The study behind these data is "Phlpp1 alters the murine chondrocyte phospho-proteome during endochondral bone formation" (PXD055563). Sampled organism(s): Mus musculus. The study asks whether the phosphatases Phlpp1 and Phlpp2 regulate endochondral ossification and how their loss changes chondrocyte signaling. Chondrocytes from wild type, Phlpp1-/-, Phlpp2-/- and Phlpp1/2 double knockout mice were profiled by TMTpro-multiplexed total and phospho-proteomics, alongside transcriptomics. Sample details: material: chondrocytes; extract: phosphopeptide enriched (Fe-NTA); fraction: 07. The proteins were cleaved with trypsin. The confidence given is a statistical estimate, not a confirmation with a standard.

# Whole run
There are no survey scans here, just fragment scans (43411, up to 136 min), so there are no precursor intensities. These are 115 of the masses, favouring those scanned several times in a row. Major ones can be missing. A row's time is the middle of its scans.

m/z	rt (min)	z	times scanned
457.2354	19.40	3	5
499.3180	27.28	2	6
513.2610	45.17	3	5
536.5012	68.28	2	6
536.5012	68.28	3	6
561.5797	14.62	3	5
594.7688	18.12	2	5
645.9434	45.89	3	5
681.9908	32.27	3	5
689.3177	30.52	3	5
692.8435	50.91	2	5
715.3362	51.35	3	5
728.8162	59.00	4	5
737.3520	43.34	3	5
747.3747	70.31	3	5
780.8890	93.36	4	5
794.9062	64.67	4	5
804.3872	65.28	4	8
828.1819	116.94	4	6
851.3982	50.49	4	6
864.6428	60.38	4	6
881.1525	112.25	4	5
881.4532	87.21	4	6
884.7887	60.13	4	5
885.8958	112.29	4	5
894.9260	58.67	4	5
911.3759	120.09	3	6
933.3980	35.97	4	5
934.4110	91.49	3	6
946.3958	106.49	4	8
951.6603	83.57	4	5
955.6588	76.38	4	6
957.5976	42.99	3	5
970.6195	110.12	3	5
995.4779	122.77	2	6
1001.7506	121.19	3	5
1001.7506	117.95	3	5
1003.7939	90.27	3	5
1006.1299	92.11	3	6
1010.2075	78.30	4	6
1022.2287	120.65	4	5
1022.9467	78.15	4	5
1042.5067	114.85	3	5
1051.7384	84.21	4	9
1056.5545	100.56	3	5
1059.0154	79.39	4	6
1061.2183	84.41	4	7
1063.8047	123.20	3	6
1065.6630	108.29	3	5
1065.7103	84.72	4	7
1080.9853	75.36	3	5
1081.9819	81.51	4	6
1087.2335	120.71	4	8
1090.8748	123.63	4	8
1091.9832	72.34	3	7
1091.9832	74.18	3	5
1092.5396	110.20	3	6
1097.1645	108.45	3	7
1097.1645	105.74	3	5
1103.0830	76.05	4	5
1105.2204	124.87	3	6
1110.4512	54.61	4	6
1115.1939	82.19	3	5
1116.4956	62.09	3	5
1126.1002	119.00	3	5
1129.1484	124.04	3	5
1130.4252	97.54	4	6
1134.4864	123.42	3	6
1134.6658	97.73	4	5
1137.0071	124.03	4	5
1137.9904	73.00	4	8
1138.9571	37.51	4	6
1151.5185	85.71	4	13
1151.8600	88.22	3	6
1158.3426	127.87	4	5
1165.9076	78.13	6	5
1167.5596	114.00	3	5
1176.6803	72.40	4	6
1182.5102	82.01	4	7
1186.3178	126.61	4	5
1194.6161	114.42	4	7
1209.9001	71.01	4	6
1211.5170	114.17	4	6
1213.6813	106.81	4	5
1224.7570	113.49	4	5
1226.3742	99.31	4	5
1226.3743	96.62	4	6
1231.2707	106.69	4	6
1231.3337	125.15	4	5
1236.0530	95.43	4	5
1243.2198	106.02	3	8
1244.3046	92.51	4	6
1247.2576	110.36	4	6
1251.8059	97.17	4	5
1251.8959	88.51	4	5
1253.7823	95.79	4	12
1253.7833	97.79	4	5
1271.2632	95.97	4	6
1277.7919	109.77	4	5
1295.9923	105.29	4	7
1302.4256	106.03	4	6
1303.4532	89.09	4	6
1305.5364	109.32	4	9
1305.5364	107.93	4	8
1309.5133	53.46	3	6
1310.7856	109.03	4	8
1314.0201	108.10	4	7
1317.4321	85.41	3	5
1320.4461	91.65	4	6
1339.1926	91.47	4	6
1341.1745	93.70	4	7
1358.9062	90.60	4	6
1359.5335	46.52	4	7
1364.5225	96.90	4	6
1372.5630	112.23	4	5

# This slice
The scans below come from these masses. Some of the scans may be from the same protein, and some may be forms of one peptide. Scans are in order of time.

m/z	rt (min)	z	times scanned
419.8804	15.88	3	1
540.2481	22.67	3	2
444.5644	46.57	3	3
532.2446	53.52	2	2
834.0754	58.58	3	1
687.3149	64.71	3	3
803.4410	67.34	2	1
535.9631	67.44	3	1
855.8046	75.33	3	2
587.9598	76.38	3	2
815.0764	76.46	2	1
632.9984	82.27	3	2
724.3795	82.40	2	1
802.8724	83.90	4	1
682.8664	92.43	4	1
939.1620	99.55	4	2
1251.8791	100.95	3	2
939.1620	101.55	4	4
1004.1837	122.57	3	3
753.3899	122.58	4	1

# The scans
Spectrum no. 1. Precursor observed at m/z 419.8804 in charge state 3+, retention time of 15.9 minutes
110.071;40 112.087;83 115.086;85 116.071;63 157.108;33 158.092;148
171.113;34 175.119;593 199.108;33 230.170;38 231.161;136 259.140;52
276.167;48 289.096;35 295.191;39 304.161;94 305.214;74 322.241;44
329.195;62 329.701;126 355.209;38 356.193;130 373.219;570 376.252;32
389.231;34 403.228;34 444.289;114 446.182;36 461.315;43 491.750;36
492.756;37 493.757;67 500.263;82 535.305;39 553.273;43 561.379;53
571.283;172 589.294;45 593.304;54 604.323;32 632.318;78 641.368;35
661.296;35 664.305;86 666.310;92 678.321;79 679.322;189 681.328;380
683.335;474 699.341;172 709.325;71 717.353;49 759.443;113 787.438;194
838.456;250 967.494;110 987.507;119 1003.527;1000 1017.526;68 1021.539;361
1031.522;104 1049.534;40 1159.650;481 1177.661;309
Assigned peaks: 112.087 [Imm-R-NH3]; 157.108 [y1-H2O]; 158.092 [y1-NH3]; 175.119 [y1]; 231.161 [b1++]; 259.140 [y2-NH3]; 276.167 [y2]; 295.191 [b2++]; 305.214 [tag ion]; 329.701 [b3-H3PO4++]; 355.209 [y3-H2O]; 356.193 [y3-NH3]; 373.219 [y3]; 461.315 [b1]; 561.379 [a2]; 571.283 [y5-H3PO4]; 699.341 [y6-H3PO4]; 787.438 [b4-H3PO4]
Putative IDs:
* (+304.21)-RQS(+79.97)EPTR, high
Protein: a variant or close relative of Pleckstrin homology domain-containing family G member 3 (Plekhg3, Q4VAC9)

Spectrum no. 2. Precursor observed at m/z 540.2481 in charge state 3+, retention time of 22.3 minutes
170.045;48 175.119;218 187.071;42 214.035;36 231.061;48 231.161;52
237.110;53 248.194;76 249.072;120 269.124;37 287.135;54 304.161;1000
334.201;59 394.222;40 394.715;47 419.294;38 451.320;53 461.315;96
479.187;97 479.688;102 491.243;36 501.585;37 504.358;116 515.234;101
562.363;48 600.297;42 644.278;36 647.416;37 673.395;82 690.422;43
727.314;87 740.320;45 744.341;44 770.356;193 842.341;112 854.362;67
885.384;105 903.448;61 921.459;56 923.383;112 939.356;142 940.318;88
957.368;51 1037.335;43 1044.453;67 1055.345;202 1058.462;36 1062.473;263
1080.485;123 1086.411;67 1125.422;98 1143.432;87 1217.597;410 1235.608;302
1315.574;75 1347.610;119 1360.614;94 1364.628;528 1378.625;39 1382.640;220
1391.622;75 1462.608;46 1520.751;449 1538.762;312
Assigned peaks: 175.119 [y1]; 287.135 [y2-NH3]; 304.161 [y2]; 334.201 [b3-H3PO4++]; 740.320 [y6]; 854.362 [y7]; 923.383 [y8-H3PO4]; 1217.597 [b8-H3PO4]; 1315.574 [b8]
Putative IDs:
* (+304.21)-HRS(+79.97)NSFSDER, high
Protein: AHNAK nucleoprotein (Ahnak, E9Q616)

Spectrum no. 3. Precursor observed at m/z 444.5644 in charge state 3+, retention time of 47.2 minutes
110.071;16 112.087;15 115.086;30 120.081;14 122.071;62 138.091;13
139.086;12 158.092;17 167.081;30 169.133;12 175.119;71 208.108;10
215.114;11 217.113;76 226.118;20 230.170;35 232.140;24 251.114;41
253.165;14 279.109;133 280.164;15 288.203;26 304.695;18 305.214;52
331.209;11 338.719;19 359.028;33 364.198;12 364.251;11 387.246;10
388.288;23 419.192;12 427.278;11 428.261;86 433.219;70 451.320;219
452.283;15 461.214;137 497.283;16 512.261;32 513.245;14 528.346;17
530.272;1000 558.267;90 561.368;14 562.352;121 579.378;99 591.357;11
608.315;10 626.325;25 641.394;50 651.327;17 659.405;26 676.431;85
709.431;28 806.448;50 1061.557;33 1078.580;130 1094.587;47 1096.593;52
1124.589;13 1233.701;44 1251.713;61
Assigned peaks: 112.087 [Imm-R-NH3]; 120.081 [Imm-F]; 158.092 [y1-NH3]; 175.119 [y1]; 215.114 [y2-NH3]; 232.140 [y2]; 304.695 [b2++]; 305.214 [tag ion]; 331.209 [y3]; 428.261 [y4]; 452.283 [b1]; 497.283 [y5-H3PO4]; 591.357 [b2-NH3]; 626.325 [y6-H3PO4]; 709.431 [a3]; 806.448 [b4-H3PO4]
Putative IDs:
* (+304.21)-FRES(+79.97)PVGR, fairly high
Protein: Periphilin-1 (Pphln1, Q8K2H1)

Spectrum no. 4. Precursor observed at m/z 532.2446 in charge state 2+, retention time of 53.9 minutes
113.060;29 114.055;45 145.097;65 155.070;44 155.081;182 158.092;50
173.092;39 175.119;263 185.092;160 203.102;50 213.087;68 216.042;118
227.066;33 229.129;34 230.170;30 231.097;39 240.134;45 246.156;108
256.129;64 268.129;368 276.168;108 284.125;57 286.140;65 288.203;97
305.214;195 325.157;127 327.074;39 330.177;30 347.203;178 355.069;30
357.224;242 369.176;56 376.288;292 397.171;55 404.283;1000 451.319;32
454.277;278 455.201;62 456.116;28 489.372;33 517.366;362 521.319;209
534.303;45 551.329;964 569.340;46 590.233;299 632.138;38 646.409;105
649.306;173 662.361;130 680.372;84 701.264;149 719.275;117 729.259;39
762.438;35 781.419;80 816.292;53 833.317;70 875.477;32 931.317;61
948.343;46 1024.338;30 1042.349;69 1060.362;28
Assigned peaks: 114.055 [b1]; 158.092 [y1-NH3]; 175.119 [y1]; 185.092 [b2]; 268.129 [b3-H2O]; 276.168 [y5-H3PO4++]; 286.140 [b3]; 288.203 [y2]; 325.157 [y5++]; 357.224 [y3-H3PO4]; 397.171 [b4-H2O]; 454.277 [y4-H3PO4]; 455.201 [y3]; 551.329 [y5-H3PO4]; 649.306 [y5]; 680.372 [y6-H3PO4]; 781.419 [y7-H3PO4]
Putative IDs:
* (+42.01)-AATEPPS(+79.97)LR, high
Protein: Serine/threonine-protein kinase PRP4 homolog (Prp4k, Q61136)

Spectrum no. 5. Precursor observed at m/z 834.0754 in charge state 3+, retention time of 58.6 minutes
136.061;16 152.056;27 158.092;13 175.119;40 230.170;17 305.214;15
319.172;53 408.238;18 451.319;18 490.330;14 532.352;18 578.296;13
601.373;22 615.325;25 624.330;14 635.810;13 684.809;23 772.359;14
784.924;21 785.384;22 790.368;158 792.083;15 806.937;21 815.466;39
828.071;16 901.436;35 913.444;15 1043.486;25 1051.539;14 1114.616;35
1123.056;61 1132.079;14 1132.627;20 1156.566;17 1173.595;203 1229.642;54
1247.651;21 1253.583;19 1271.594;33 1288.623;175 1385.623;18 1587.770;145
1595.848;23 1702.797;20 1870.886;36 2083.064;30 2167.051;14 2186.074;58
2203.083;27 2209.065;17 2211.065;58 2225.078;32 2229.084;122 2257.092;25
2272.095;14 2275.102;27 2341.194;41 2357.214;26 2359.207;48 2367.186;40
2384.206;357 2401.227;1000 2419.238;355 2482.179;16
Assigned peaks: 158.092 [y1-NH3]; 175.119 [y1]; 305.214 [tag ion]; 319.172 [y3]; 408.238 [b5-H3PO4++]; 532.352 [b2]; 578.296 [y11-H2O++]; 601.373 [b3-H3PO4]; 615.325 [b9-H3PO4++]; 635.810 [y12-H2O++]; 772.359 [y8-H2O]; 785.384 [y15-H2O++]; 790.368 [y8]; 806.937 [b12-H3PO4++]; 815.466 [b5-H3PO4]; 828.071 [precursor-H2O+++]; 901.436 [y17++]; 913.444 [b5]; 1043.486 [y10-NH3]; 1114.616 [b8-H3PO4]; 1156.566 [y11-NH3]; 1173.595 [y11]; 1229.642 [b9-H3PO4]; 1271.594 [y12-NH3]; 1288.623 [y12]; 1587.770 [y15]; 1702.797 [y16]; 1870.886 [y18-H3PO4]
Putative IDs:
* (+304.21)-ARS(+79.97)VDALDDINRPGSTESGR, fairly high
Protein: Lipolysis-stimulated lipoprotein receptor (Lsr, Q99KG5)

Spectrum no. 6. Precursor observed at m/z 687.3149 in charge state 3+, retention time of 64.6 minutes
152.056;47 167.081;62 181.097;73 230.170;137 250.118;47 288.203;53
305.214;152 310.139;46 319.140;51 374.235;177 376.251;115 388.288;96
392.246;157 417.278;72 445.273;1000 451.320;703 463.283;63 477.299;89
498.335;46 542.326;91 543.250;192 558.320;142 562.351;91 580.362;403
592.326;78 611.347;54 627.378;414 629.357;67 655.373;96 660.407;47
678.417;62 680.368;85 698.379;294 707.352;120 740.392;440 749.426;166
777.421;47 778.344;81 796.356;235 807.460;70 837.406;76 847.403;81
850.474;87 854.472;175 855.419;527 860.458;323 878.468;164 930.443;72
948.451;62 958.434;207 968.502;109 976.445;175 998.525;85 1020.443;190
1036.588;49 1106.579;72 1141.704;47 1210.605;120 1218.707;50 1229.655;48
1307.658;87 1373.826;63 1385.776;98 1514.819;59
Assigned peaks: 305.214 [tag ion]; 445.273 [b2-H3PO4]; 451.320 [y1]; 542.326 [b3-H3PO4]; 543.250 [b2]; 562.351 [y2-H2O]; 580.362 [y2]; 629.357 [b4-H3PO4]; 740.392 [y3]; 796.356 [b5-H3PO4]; 837.406 [y4-H2O]; 855.419 [y4]; 968.502 [y5]
Putative IDs:
* (+304.21)-S(+79.97)APSS(+79.97)PTLDC(+57.02)EK(+304.21), medium
* (+304.21)-SAPS(+79.97)S(+79.97)PTLDC(+57.02)EK(+304.21), very low
Protein: Nuclear distribution protein nudE-like 1 (Ndel1, Q9ERR1)

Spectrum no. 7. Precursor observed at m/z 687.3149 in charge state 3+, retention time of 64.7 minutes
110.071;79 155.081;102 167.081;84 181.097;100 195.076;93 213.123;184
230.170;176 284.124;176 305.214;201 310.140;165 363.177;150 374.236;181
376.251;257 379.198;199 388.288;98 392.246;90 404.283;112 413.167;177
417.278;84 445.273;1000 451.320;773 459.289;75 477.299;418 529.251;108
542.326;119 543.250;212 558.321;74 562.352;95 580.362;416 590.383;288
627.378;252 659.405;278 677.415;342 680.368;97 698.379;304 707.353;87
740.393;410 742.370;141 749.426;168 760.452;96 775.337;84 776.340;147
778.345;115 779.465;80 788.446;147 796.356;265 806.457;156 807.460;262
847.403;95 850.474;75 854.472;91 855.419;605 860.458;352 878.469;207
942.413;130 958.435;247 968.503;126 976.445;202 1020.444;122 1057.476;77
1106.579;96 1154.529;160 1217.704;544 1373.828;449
Assigned peaks: 305.214 [tag ion]; 445.273 [b2-H3PO4]; 451.320 [y1]; 542.326 [b3-H3PO4]; 543.250 [b2]; 562.352 [y2-H2O]; 580.362 [y2]; 740.393 [y3]; 796.356 [b5-H3PO4]; 855.419 [y4]; 968.503 [y5]
Putative IDs:
* (+304.21)-S(+79.97)APSS(+79.97)PTLDC(+57.02)EK(+304.21), medium
* (+304.21)-S(+79.97)APS(+79.97)SPTLDC(+57.02)EK(+304.21), very low
Protein: Nuclear distribution protein nudE-like 1 (Ndel1, Q9ERR1)

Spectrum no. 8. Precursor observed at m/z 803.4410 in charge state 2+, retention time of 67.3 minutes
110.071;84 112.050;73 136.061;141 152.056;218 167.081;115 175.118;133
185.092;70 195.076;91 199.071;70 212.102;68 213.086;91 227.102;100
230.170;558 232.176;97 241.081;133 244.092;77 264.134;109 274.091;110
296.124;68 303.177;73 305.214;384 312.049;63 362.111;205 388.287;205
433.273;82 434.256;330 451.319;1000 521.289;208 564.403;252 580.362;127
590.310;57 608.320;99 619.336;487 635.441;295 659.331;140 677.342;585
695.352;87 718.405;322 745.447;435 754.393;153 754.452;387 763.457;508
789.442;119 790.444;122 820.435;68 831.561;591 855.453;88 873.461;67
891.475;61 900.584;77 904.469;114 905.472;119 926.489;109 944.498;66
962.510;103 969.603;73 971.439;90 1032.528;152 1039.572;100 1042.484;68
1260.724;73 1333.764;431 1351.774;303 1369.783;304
Assigned peaks: 305.214 [tag ion]; 434.256 [b1]; 451.319 [y1]; 521.289 [b2]; 564.403 [y2]; 590.310 [b3-H2O]; 608.320 [b3]; 635.441 [y3]; 677.342 [b4-H3PO4]; 754.452 [precursor-H3PO4++]; 831.561 [y5]; 873.461 [b6-H3PO4]; 900.584 [y6-H3PO4]; 944.498 [b7-H3PO4]; 971.439 [b6]; 1042.484 [b7]
Putative IDs:
* (+304.21)-ESSS(+79.97)PVALK(+304.21), high
Protein: Pleckstrin homology domain-containing family G member 3 (Plekhg3, Q4VAC9)

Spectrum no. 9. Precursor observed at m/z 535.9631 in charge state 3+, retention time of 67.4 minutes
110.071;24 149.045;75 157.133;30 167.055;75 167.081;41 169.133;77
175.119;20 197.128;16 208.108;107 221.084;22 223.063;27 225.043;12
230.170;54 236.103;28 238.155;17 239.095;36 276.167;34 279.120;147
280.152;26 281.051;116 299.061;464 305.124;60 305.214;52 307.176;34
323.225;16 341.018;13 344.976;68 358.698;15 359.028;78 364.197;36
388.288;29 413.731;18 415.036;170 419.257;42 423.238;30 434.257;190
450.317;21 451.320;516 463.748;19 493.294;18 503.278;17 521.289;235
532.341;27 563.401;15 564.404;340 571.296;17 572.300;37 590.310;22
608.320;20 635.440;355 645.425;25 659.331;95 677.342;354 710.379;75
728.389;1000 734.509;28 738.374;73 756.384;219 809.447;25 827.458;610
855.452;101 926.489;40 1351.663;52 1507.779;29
The same neutral mass as scan 8, at another charge and at about the same time. Shared peaks include that scan's b1, b2, b3, y1, y2 and y3.
Assigned peaks: 305.214 [tag ion]; 434.257 [b1]; 451.320 [y1]; 493.294 [a2]; 503.278 [b2-H2O]; 521.289 [b2]; 564.404 [y2]; 590.310 [b3-H2O]; 608.320 [b3]; 635.440 [y3]; 677.342 [b4-H3PO4]; 734.509 [y4]
Putative IDs:
* (+304.21)-ESSS(+79.97)PVALK(+304.21), high
Protein: Pleckstrin homology domain-containing family G member 3 (Plekhg3, Q4VAC9)

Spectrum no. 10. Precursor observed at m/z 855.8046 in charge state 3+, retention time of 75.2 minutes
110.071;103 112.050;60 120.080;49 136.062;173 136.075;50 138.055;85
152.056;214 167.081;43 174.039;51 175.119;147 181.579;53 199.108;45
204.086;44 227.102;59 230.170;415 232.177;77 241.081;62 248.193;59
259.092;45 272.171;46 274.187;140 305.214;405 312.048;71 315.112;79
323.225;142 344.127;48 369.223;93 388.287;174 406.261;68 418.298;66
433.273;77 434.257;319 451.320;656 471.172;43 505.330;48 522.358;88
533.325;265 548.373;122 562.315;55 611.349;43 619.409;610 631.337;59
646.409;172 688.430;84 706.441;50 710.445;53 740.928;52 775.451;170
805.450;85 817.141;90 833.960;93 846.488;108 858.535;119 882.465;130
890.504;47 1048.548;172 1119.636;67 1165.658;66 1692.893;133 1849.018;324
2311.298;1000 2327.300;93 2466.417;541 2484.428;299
Assigned peaks: 305.214 [tag ion]; 406.261 [a1]; 434.257 [b1]; 451.320 [y1]; 505.330 [a2]; 522.358 [y2]; 533.325 [b2]; 619.409 [y3]; 646.409 [b3]; 688.430 [y4-H3PO4]; 710.445 [y8-H3PO4++]; 740.928 [b8++]; 775.451 [b4]; 805.450 [b9++]; 833.960 [b10++]; 846.488 [b5]; 858.535 [y6-H3PO4]; 882.465 [y5-NH3]; 890.504 [b11++]; 1048.548 [b7]; 1849.018 [b12-H3PO4]
Putative IDs:
* (+304.21)-EVIEASDK(+304.21)EGLS(+79.97)PAK(+304.21), high
Protein: Serine/threonine-protein kinase PRP4 homolog (Prp4k, Q61136)

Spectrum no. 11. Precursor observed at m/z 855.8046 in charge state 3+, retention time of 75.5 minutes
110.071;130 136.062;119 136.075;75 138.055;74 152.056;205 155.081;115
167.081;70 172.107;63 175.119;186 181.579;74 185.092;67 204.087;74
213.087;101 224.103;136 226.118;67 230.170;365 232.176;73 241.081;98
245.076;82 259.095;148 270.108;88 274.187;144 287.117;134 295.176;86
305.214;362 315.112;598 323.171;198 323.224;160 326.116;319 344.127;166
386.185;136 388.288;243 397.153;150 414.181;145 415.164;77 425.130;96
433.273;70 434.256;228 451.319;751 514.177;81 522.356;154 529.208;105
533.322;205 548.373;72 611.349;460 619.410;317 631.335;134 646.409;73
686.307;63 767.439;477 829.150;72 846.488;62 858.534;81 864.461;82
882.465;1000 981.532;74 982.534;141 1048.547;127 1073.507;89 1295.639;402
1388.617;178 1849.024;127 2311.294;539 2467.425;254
Same precursor as scan 10 and at about the same time. Recurring here: that scan's b1, b2, b3, b5, b7, y1, y2 and y3.
Assigned peaks: 305.214 [tag ion]; 434.256 [b1]; 451.319 [y1]; 522.356 [y2]; 533.322 [b2]; 619.410 [y3]; 646.409 [b3]; 846.488 [b5]; 858.534 [y6-H3PO4]; 882.465 [y5-NH3]; 1048.547 [b7]; 1849.024 [b12-H3PO4]
Putative IDs:
* (+304.21)-EVIEASDK(+304.21)EGLS(+79.97)PAK(+304.21), high
Protein: Serine/threonine-protein kinase PRP4 homolog (Prp4k, Q61136)

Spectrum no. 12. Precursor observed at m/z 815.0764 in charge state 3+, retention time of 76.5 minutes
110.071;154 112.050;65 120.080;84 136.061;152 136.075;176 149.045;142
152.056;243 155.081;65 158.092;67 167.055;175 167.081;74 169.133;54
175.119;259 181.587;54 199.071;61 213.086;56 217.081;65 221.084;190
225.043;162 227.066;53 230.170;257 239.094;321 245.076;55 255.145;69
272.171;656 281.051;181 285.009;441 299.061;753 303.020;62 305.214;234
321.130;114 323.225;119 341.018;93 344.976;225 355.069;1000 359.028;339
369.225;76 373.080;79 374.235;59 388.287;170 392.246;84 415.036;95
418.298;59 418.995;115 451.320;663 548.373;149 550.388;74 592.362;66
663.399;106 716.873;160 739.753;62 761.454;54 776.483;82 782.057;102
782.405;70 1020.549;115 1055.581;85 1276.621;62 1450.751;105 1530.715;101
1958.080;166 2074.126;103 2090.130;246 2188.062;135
Assigned peaks: 158.092 [y1-NH3]; 175.119 [y1]; 255.145 [y2-NH3]; 272.171 [y2]; 305.214 [tag ion]; 392.246 [b1]; 592.362 [b3]; 663.399 [b4]; 776.483 [b5]; 1020.549 [b7]
Putative IDs:
* (+304.21)-SSLAIEDGK(+304.21)SS(+79.97)GLGT(+79.97)PR, low
* (+304.21)-SSLAIEDGK(+304.21)S(+79.97)SGLGT(+79.97)PR, very low
* (+304.21)-SSLAIEDGK(+304.21)S(+79.97)S(+79.97)GLGTPR, very low
Protein: Pleckstrin homology domain-containing family G member 3 (Plekhg3, Q4VAC9)

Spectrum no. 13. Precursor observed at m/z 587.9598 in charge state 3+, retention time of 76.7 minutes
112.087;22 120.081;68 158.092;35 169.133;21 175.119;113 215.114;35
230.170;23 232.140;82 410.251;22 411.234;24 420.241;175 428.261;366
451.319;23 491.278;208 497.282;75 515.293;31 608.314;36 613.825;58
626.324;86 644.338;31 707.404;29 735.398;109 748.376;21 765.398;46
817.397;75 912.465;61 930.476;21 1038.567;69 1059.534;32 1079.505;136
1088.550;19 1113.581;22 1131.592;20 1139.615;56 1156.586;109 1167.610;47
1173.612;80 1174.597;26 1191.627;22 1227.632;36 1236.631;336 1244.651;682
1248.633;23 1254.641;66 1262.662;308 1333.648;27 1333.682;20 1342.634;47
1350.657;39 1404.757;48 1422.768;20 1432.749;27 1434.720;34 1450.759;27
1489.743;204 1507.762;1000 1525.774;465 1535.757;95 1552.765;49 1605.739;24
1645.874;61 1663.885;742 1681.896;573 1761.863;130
Compared with scan 3, the neutral mass is about 430.19 Da heavier. Shared peaks include scan 3's y1, y2 and y4.
Assigned peaks: 112.087 [Imm-R-NH3]; 120.081 [Imm-F]; 158.092 [y1-NH3]; 175.119 [y1]; 215.114 [y2-NH3]; 232.140 [y2]; 410.251 [y4-H2O]; 411.234 [y4-NH3]; 420.241 [b1]; 428.261 [y4]; 491.278 [b2]; 497.282 [y5-H3PO4]; 626.324 [y6-H3PO4]; 707.404 [a4]; 735.398 [b4]; 1038.567 [b6]; 1139.615 [a7]; 1167.610 [b7]; 1173.612 [y10-H3PO4]; 1236.631 [b8-H3PO4]; 1244.651 [y11-H3PO4]; 1333.682 [b9-H3PO4]; 1342.634 [y11]; 1432.749 [b10-H3PO4]; 1761.863 [precursor]
Putative IDs:
* (+304.21)-DAPFFRES(+79.97)PVGR, high
Protein: Periphilin-1 (Pphln1, Q8K2H1)

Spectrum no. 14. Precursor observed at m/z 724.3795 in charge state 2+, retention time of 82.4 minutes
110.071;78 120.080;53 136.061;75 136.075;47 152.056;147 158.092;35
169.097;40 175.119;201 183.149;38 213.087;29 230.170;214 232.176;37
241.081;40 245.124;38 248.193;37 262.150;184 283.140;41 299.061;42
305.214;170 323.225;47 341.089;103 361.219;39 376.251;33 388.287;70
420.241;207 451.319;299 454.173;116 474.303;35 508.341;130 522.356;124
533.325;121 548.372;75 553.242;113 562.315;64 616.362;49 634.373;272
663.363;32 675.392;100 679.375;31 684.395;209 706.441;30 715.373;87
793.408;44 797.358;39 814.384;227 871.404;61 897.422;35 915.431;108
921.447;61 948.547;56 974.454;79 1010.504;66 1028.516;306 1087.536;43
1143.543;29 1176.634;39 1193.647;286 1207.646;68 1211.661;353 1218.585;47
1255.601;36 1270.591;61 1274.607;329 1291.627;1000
Assigned peaks: 136.075 [Imm-Y]; 158.092 [y1-NH3]; 175.119 [y1]; 245.124 [y2-NH3]; 262.150 [y2]; 305.214 [tag ion]; 361.219 [y3]; 420.241 [b1]; 454.173 [internal-PY(+79.97)L]; 474.303 [y4]; 533.325 [b2]; 553.242 [internal-PY(+79.97)LV]; 616.362 [b3-H2O]; 634.373 [b3]; 675.392 [precursor-H3PO4++]; 715.373 [precursor-H2O++]; 797.358 [y6-NH3]; 814.384 [y6]; 897.422 [y7-H2O]; 915.431 [y7]; 974.454 [b5]; 1010.504 [y8-H2O]; 1028.516 [y8]; 1087.536 [b6]
Putative IDs:
* (+304.21)-DITPY(+79.97)LVSR, high
Protein: Serine/threonine-protein kinase PRP4 homolog (Prp4k, Q61136)

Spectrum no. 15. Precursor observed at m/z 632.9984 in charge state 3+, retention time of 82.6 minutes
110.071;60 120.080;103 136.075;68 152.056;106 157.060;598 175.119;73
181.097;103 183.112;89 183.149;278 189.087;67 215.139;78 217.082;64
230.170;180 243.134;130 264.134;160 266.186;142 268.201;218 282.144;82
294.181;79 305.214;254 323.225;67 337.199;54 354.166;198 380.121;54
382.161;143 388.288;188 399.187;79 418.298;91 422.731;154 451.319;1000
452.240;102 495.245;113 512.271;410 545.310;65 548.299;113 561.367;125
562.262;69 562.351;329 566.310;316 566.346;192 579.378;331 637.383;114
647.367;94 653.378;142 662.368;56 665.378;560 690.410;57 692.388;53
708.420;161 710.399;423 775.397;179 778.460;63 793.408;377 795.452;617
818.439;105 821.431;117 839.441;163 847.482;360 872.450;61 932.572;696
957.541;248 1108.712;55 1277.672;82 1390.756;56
Assigned peaks: 305.214 [tag ion]; 451.319 [y1]; 548.299 [b3-H2O]; 566.310 [b3]; 566.346 [y2]; 637.383 [a4]; 647.367 [b4-H2O]; 653.378 [y3]; 665.378 [b4]; 692.388 [y4-H2O]; 710.399 [y4]; 778.460 [b5]; 821.431 [y5-H2O]; 839.441 [y5]; 847.482 [b6-H3PO4]
Putative IDs:
* (+304.21)-SSSVLS(+79.97)LEGSDK(+304.21), high
Protein: Pleckstrin homology domain-containing family G member 3 (Plekhg3, Q4VAC9)

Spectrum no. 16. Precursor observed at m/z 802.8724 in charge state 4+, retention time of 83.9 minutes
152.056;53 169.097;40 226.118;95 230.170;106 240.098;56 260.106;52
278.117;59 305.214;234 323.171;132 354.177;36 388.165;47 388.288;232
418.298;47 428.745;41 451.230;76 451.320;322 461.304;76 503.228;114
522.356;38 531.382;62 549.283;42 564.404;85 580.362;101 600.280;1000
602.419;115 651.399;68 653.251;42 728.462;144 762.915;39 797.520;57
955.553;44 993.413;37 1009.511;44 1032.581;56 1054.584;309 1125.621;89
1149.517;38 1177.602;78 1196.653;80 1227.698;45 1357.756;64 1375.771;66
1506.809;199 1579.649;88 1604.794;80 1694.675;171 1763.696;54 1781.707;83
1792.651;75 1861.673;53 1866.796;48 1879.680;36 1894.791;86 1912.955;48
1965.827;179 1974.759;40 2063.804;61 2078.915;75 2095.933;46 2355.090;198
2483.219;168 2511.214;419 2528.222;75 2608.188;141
Assigned peaks: 260.106 [y2-H2O]; 278.117 [y2]; 305.214 [tag ion]; 323.171 [internal-PPQ]; 354.177 [internal-PQQ]; 388.165 [y3-H2O]; 451.230 [internal-PPQQ]; 503.228 [y4]; 549.283 [b2]; 600.280 [y5]; 993.413 [b6-H3PO4]; 1032.581 [y6]; 1149.517 [b7-H3PO4]; 1579.649 [b11-H3PO4]; 1694.675 [b12-H3PO4]; 1781.707 [b13-H3PO4]; 1792.651 [b12]; 1861.673 [b13-H2O]; 1879.680 [b13]; 1894.791 [b14-H3PO4]; 1965.827 [b15-H3PO4]; 1974.759 [b14-H2O]; 2063.804 [b15]; 2078.915 [b16-H3PO4]; 2511.214 [b17-H3PO4]
Putative IDs:
* (+304.21)-EDS(+79.97)MEDRGEEDDSLAIK(+304.21)PPQQM, high
Protein: Cyclin-dependent kinase 11B (Cdk11b, P24788)

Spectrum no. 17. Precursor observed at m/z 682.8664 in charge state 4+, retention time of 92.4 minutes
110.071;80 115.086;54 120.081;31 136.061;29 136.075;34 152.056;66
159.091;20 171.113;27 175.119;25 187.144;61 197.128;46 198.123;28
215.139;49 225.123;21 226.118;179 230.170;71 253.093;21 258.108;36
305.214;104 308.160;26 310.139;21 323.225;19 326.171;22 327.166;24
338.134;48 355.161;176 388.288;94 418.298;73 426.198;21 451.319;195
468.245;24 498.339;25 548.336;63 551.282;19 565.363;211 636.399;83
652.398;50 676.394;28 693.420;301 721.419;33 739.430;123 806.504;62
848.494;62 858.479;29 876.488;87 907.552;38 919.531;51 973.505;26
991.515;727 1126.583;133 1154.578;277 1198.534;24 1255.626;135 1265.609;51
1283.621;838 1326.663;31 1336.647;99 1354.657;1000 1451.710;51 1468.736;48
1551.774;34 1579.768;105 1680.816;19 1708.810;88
Assigned peaks: 110.071 [Imm-H]; 120.081 [Imm-F]; 136.075 [Imm-Y]; 171.113 [internal-LG]; 187.144 [internal-IT-CO]; 197.128 [internal-IT-H2O]; 198.123 [internal-PQ-CO]; 215.139 [internal-IT]; 226.118 [internal-PQ]; 253.093 [internal-HD]; 258.108 [internal-QE]; 305.214 [tag ion]; 355.161 [internal-PQE]; 418.298 [b1]; 426.198 [internal-EAPQ]; 451.319 [y1]; 468.245 [internal-PQEI]; 548.336 [y2-NH3]; 565.363 [b2]; 636.399 [y3]; 652.398 [b3]; 676.394 [y4-NH3]; 693.420 [y4]; 721.419 [b4-H2O]; 739.430 [b4]; 806.504 [y5]; 848.494 [a5]; 858.479 [b5-H2O]; 876.488 [b5]; 907.552 [y6]; 973.505 [b6-H2O]; 991.515 [b6]; 1126.583 [a7]; 1154.578 [b7]; 1255.626 [a8]; 1265.609 [b8-H2O]; 1283.621 [b8]; 1326.663 [a9]; 1336.647 [b9-H2O]; 1354.657 [b9]; 1451.710 [b10]; 1551.774 [a11]; 1579.768 [b11]; 1680.816 [a12]; 1708.810 [b12]
Putative IDs:
* (+304.21)-LFSSHDYEAPQEITLGANK(+304.21), high
Protein: Peptidyl-prolyl cis-trans isomerase FKBP10 (Fkbp10, Q61576)

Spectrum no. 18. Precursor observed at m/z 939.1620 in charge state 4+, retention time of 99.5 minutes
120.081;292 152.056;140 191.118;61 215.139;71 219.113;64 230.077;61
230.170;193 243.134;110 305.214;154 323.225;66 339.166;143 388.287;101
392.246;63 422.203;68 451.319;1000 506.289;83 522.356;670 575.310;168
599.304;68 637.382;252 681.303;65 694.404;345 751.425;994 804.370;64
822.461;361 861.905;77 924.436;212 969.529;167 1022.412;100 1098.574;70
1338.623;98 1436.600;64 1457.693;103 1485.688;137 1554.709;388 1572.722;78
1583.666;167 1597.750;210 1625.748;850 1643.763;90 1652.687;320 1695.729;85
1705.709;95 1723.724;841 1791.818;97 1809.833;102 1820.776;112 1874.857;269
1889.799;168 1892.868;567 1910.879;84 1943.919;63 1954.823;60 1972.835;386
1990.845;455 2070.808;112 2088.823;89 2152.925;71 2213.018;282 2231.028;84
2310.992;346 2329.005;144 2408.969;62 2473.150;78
Assigned peaks: 120.081 [Imm-F]; 191.118 [internal-FA-CO]; 215.139 [internal-TL]; 219.113 [internal-FA]; 230.077 [internal-GGD]; 243.134 [internal-LE]; 305.214 [tag ion]; 392.246 [b1]; 451.319 [y1]; 506.289 [b2]; 522.356 [y2]; 575.310 [b3-H3PO4]; 599.304 [internal-PTGTLE]; 637.382 [y3]; 694.404 [y4]; 751.425 [y5]; 822.461 [y6]; 924.436 [b6-H3PO4]; 969.529 [y7]; 1022.412 [b6]; 1098.574 [y8]; 1338.623 [b9-H3PO4]; 1436.600 [b9]; 1485.688 [b10-H3PO4]; 1572.722 [b11-H3PO4]; 1583.666 [b10]; 1643.763 [b12-H3PO4]; 1652.687 [b11-H2O]; 1723.724 [b12-H2O]; 1820.776 [b13-H2O]; 2088.823 [b15-H3PO4]
Putative IDs:
* (+304.21)-SNS(+79.97)FSDEREFSAPS(+79.97)T(+79.97)PTGTLEFAGGDAK(+304.21), very low
* (+304.21)-SNS(+79.97)FSDEREFS(+79.97)APST(+79.97)PTGTLEFAGGDAK(+304.21), very low
* (+304.21)-SNS(+79.97)FSDEREFS(+79.97)APS(+79.97)TPTGTLEFAGGDAK(+304.21), very low
Protein: AHNAK nucleoprotein (Ahnak, E9Q616), if the peptide is right

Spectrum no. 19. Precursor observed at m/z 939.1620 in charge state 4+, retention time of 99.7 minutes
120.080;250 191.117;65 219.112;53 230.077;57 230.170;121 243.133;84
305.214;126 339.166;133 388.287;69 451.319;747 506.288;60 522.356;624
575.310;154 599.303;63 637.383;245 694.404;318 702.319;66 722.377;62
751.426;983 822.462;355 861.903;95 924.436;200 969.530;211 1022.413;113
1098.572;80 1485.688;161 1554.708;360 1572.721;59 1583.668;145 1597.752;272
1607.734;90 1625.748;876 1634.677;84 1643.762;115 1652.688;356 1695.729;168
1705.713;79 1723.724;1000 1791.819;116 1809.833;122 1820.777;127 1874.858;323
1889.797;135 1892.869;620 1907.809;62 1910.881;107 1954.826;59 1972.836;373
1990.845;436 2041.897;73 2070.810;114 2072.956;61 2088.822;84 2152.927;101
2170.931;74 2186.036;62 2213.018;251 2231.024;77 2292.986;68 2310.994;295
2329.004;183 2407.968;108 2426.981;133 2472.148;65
Assigned peaks: 120.080 [Imm-F]; 191.117 [internal-FA-CO]; 219.112 [internal-FA]; 230.077 [internal-GGD]; 243.133 [internal-LE]; 305.214 [tag ion]; 451.319 [y1]; 506.288 [b2]; 522.356 [y2]; 575.310 [b3-H3PO4]; 599.303 [internal-PTGTLE]; 637.383 [y3]; 694.404 [y4]; 722.377 [b4-H3PO4]; 751.426 [y5]; 822.462 [y6]; 924.436 [b6-H3PO4]; 969.530 [y7]; 1022.413 [b6]; 1098.572 [y8]; 1485.688 [b10-H3PO4]; 1572.721 [b11-H3PO4]; 1583.668 [b10]; 1643.762 [b12-H3PO4]; 1652.688 [b11-H2O]; 1723.724 [b12-H2O]; 1820.777 [b13-H2O]; 1907.809 [b14-H3PO4]; 2088.822 [b15-H3PO4]
Putative IDs:
* (+304.21)-SNS(+79.97)FSDEREFSAPS(+79.97)T(+79.97)PTGTLEFAGGDAK(+304.21), low
* (+304.21)-SNS(+79.97)FSDEREFS(+79.97)APST(+79.97)PTGTLEFAGGDAK(+304.21), very low
Protein: AHNAK nucleoprotein (Ahnak, E9Q616), if the peptide is right

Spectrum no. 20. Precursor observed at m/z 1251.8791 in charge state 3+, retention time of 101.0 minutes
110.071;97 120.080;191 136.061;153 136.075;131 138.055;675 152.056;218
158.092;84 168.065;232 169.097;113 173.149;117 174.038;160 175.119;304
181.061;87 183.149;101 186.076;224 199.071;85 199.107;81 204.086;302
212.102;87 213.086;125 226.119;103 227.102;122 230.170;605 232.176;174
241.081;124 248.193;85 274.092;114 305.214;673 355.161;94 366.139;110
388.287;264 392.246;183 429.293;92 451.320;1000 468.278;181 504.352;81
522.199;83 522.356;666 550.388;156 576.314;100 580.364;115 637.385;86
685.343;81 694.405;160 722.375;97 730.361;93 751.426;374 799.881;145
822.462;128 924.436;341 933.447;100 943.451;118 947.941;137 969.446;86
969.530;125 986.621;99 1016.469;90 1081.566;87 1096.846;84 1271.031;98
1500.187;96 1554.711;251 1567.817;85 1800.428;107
Assigned peaks: 120.080 [Imm-F]; 305.214 [tag ion]; 392.246 [b1]; 451.320 [y1]; 522.356 [y2]; 637.385 [y3]; 694.405 [y4]; 722.375 [b4-H2O]; 751.426 [y5]; 822.462 [y6]; 924.436 [b6-H3PO4]; 969.530 [y7]; 1567.817 [y13]
Putative IDs:
* (+304.21)-SNSFS(+79.97)DEREFS(+79.97)APST(+79.97)PTGTLEFAGGDAK(+304.21), very low
* (+304.21)-SNSFS(+79.97)DEREFSAPS(+79.97)T(+79.97)PTGTLEFAGGDAK(+304.21), very low
* (+304.21)-SNS(+79.97)FSDEREFS(+79.97)APST(+79.97)PTGTLEFAGGDAK(+304.21), very low
* (+304.21)-SNS(+79.97)FSDEREFSAPS(+79.97)T(+79.97)PTGTLEFAGGDAK(+304.21), very low
Protein: AHNAK nucleoprotein (Ahnak, E9Q616), if the peptide is right

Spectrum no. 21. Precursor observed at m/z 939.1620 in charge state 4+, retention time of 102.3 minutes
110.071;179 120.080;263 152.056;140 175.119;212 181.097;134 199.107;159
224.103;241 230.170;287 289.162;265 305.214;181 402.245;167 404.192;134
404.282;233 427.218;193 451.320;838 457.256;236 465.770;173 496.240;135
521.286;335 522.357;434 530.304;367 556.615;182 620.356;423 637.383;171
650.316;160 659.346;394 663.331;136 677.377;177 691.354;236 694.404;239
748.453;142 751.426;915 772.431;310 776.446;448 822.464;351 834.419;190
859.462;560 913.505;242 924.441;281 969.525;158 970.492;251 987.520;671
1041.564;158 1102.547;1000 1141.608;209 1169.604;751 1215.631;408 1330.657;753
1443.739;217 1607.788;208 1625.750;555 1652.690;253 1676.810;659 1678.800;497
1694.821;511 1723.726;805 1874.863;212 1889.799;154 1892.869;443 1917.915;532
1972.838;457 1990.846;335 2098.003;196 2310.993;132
Assigned peaks: 120.080 [Imm-F]; 305.214 [tag ion]; 451.320 [y1]; 522.357 [y2]; 620.356 [y3-NH3]; 637.383 [y3]; 677.377 [y4-NH3]; 694.404 [y4]; 751.426 [y5]; 822.464 [y6]; 924.441 [b6-H3PO4]; 969.525 [y7]; 1652.690 [b11-H3PO4]; 1723.726 [b12-H3PO4]
Putative IDs:
* (+304.21)-SNS(+79.97)FSDEREFS(+79.97)APST(+79.97)PTGTLEFAGGDAK(+304.21), very low
* (+304.21)-SNS(+79.97)FSDEREFS(+79.97)APS(+79.97)TPTGTLEFAGGDAK(+304.21), very low
* (+304.21)-SNSFS(+79.97)DEREFS(+79.97)APST(+79.97)PTGTLEFAGGDAK(+304.21), very low
* (+304.21)-S(+79.97)NSFSDEREFS(+79.97)APST(+79.97)PTGTLEFAGGDAK(+304.21), very low
Protein: AHNAK nucleoprotein (Ahnak, E9Q616), if the peptide is right

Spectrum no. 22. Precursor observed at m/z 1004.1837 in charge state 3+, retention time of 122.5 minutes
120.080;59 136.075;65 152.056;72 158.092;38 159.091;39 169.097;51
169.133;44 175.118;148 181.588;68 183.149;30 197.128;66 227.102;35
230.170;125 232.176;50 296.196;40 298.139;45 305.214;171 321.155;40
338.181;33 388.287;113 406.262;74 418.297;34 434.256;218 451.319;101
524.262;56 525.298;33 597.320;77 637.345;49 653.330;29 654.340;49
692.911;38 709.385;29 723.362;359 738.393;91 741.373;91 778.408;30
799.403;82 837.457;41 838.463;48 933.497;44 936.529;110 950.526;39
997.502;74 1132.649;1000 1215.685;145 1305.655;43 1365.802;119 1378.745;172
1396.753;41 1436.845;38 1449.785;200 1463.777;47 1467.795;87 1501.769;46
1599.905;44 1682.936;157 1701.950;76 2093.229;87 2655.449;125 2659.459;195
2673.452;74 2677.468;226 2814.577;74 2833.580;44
Assigned peaks: 136.075 [Imm-Y]; 158.092 [y1-NH3]; 159.091 [Imm-W]; 169.133 [internal-PV-CO]; 175.118 [y1]; 197.128 [internal-PV]; 296.196 [internal-PVV]; 305.214 [tag ion]; 321.155 [y2-NH3]; 338.181 [y2]; 406.262 [a1]; 434.256 [b1]; 524.262 [y3]; 597.320 [b2]; 637.345 [y4]; 654.340 [b3]; 723.362 [b4-H3PO4]; 738.393 [y5]; 837.457 [y6]; 933.497 [b6-H3PO4]; 936.529 [y7]; 1132.649 [y9]; 1215.685 [y10-H3PO4]; 1365.802 [b7-H3PO4]; 1378.745 [y11-H3PO4]; 1436.845 [b8-H3PO4]; 1449.785 [y12-H3PO4]; 1463.777 [b7]; 1599.905 [b9-H3PO4]
Putative IDs:
* (+304.21)-EYGS(+79.97)PLK(+304.21)AYT(+79.97)PVVVTLWYR, high
Protein: Cyclin-dependent kinase 11B (Cdk11b, P24788)

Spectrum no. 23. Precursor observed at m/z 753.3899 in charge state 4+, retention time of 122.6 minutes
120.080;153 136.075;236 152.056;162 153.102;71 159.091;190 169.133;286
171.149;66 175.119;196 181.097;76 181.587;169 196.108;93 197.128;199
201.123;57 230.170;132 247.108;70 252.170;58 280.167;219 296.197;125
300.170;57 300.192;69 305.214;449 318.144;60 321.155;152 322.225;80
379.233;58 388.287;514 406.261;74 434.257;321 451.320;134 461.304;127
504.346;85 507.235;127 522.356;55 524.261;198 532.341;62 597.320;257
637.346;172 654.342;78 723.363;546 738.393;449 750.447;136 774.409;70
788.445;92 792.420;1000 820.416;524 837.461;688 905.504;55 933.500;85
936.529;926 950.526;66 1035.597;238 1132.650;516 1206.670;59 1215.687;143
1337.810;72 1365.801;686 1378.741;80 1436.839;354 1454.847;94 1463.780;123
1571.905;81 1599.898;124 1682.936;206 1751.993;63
The same neutral mass as scan 22, in a different charge state and at about the same time. Recurring here: that scan's b7, y1, y3, y4, y5, y6, y7 and y9.
Assigned peaks: 136.075 [Imm-Y]; 159.091 [Imm-W]; 169.133 [internal-PV-CO]; 175.119 [y1]; 197.128 [internal-PV]; 201.123 [internal-VT]; 296.197 [internal-PVV]; 300.170 [internal-LW]; 300.192 [internal-VVT]; 305.214 [tag ion]; 321.155 [y2-NH3]; 406.261 [a1]; 434.257 [b1]; 504.346 [internal-K(+304.21)A]; 507.235 [y3-NH3]; 524.261 [y3]; 597.320 [b2]; 637.346 [y4]; 654.342 [b3]; 723.363 [b4-H3PO4]; 738.393 [y5]; 820.416 [b5-H3PO4]; 837.461 [y6]; 933.500 [b6-H3PO4]; 936.529 [y7]; 1035.597 [y8]; 1132.650 [y9]; 1215.687 [y10-H3PO4]; 1365.801 [b7-H3PO4]; 1378.741 [y11-H3PO4]; 1436.839 [b8-H3PO4]; 1463.780 [b7]; 1599.898 [b9-H3PO4]
Putative IDs:
* (+304.21)-EYGS(+79.97)PLK(+304.21)AYT(+79.97)PVVVTLWYR, high
Protein: Cyclin-dependent kinase 11B (Cdk11b, P24788)

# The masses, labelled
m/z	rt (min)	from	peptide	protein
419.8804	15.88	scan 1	(+304.21)-RQS(+79.97)EPTR	a variant or close relative of Plekhg3
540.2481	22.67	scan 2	(+304.21)-HRS(+79.97)NSFSDER	Ahnak
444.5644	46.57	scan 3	(+304.21)-FRES(+79.97)PVGR	Pphln1
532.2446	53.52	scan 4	(+42.01)-AATEPPS(+79.97)LR	Prp4k
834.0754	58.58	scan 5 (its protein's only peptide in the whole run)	(+304.21)-ARS(+79.97)VDALDDINRPGSTESGR	Lsr (rests on one peptide)
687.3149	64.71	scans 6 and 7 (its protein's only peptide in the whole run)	(+304.21)-S(+79.97)APSS(+79.97)PTLDC(+57.02)EK(+304.21) (site uncertain)	Ndel1 (rests on one peptide)
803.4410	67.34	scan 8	(+304.21)-ESSS(+79.97)PVALK(+304.21)	Plekhg3
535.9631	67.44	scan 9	(+304.21)-ESSS(+79.97)PVALK(+304.21)	Plekhg3
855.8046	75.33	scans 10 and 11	(+304.21)-EVIEASDK(+304.21)EGLS(+79.97)PAK(+304.21)	Prp4k
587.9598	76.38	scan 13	(+304.21)-DAPFFRES(+79.97)PVGR	Pphln1
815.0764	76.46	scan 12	(+304.21)-SSLAIEDGK(+304.21)SS(+79.97)GLGT(+79.97)PR (site uncertain)	Plekhg3
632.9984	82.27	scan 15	(+304.21)-SSSVLS(+79.97)LEGSDK(+304.21)	Plekhg3
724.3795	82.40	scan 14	(+304.21)-DITPY(+79.97)LVSR	Prp4k
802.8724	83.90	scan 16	(+304.21)-EDS(+79.97)MEDRGEEDDSLAIK(+304.21)PPQQM	Cdk11b
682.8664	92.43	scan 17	(+304.21)-LFSSHDYEAPQEITLGANK(+304.21)	Fkbp10
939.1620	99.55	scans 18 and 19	(+304.21)-SNS(+79.97)FSDEREFSAPS(+79.97)T(+79.97)PTGTLEFAGGDAK(+304.21) (only a guess)	Ahnak, if the peptide is right
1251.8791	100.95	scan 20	(+304.21)-SNSFS(+79.97)DEREFS(+79.97)APST(+79.97)PTGTLEFAGGDAK(+304.21) (only a guess)	Ahnak, if the peptide is right
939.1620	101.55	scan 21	(+304.21)-SNS(+79.97)FSDEREFS(+79.97)APST(+79.97)PTGTLEFAGGDAK(+304.21) (only a guess)	Ahnak, if the peptide is right
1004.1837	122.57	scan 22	(+304.21)-EYGS(+79.97)PLK(+304.21)AYT(+79.97)PVVVTLWYR	Cdk11b
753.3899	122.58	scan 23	(+304.21)-EYGS(+79.97)PLK(+304.21)AYT(+79.97)PVVVTLWYR	Cdk11b

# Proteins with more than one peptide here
- Scans 1, 8, 9, 12 and 15: 4 peptides of Pleckstrin homology domain-containing family G member 3 (Plekhg3, Q4VAC9) or of its close relatives.
- Scans 3 and 13: 2 peptides of Periphilin-1 (Pphln1, Q8K2H1). These scans cover residues 140-151 of its 381 residues.
- Scans 4, 10, 11 and 14: 3 peptides of Serine/threonine-protein kinase PRP4 homolog (Prp4k, Q61136). These scans cover residues 2-10, 83-97 and 845-853 of its 1007 residues.
- Scans 16, 22 and 23: 2 peptides of Cyclin-dependent kinase 11B (Cdk11b, P24788). These scans cover residues 70-91 and 575-593 of its 784 residues.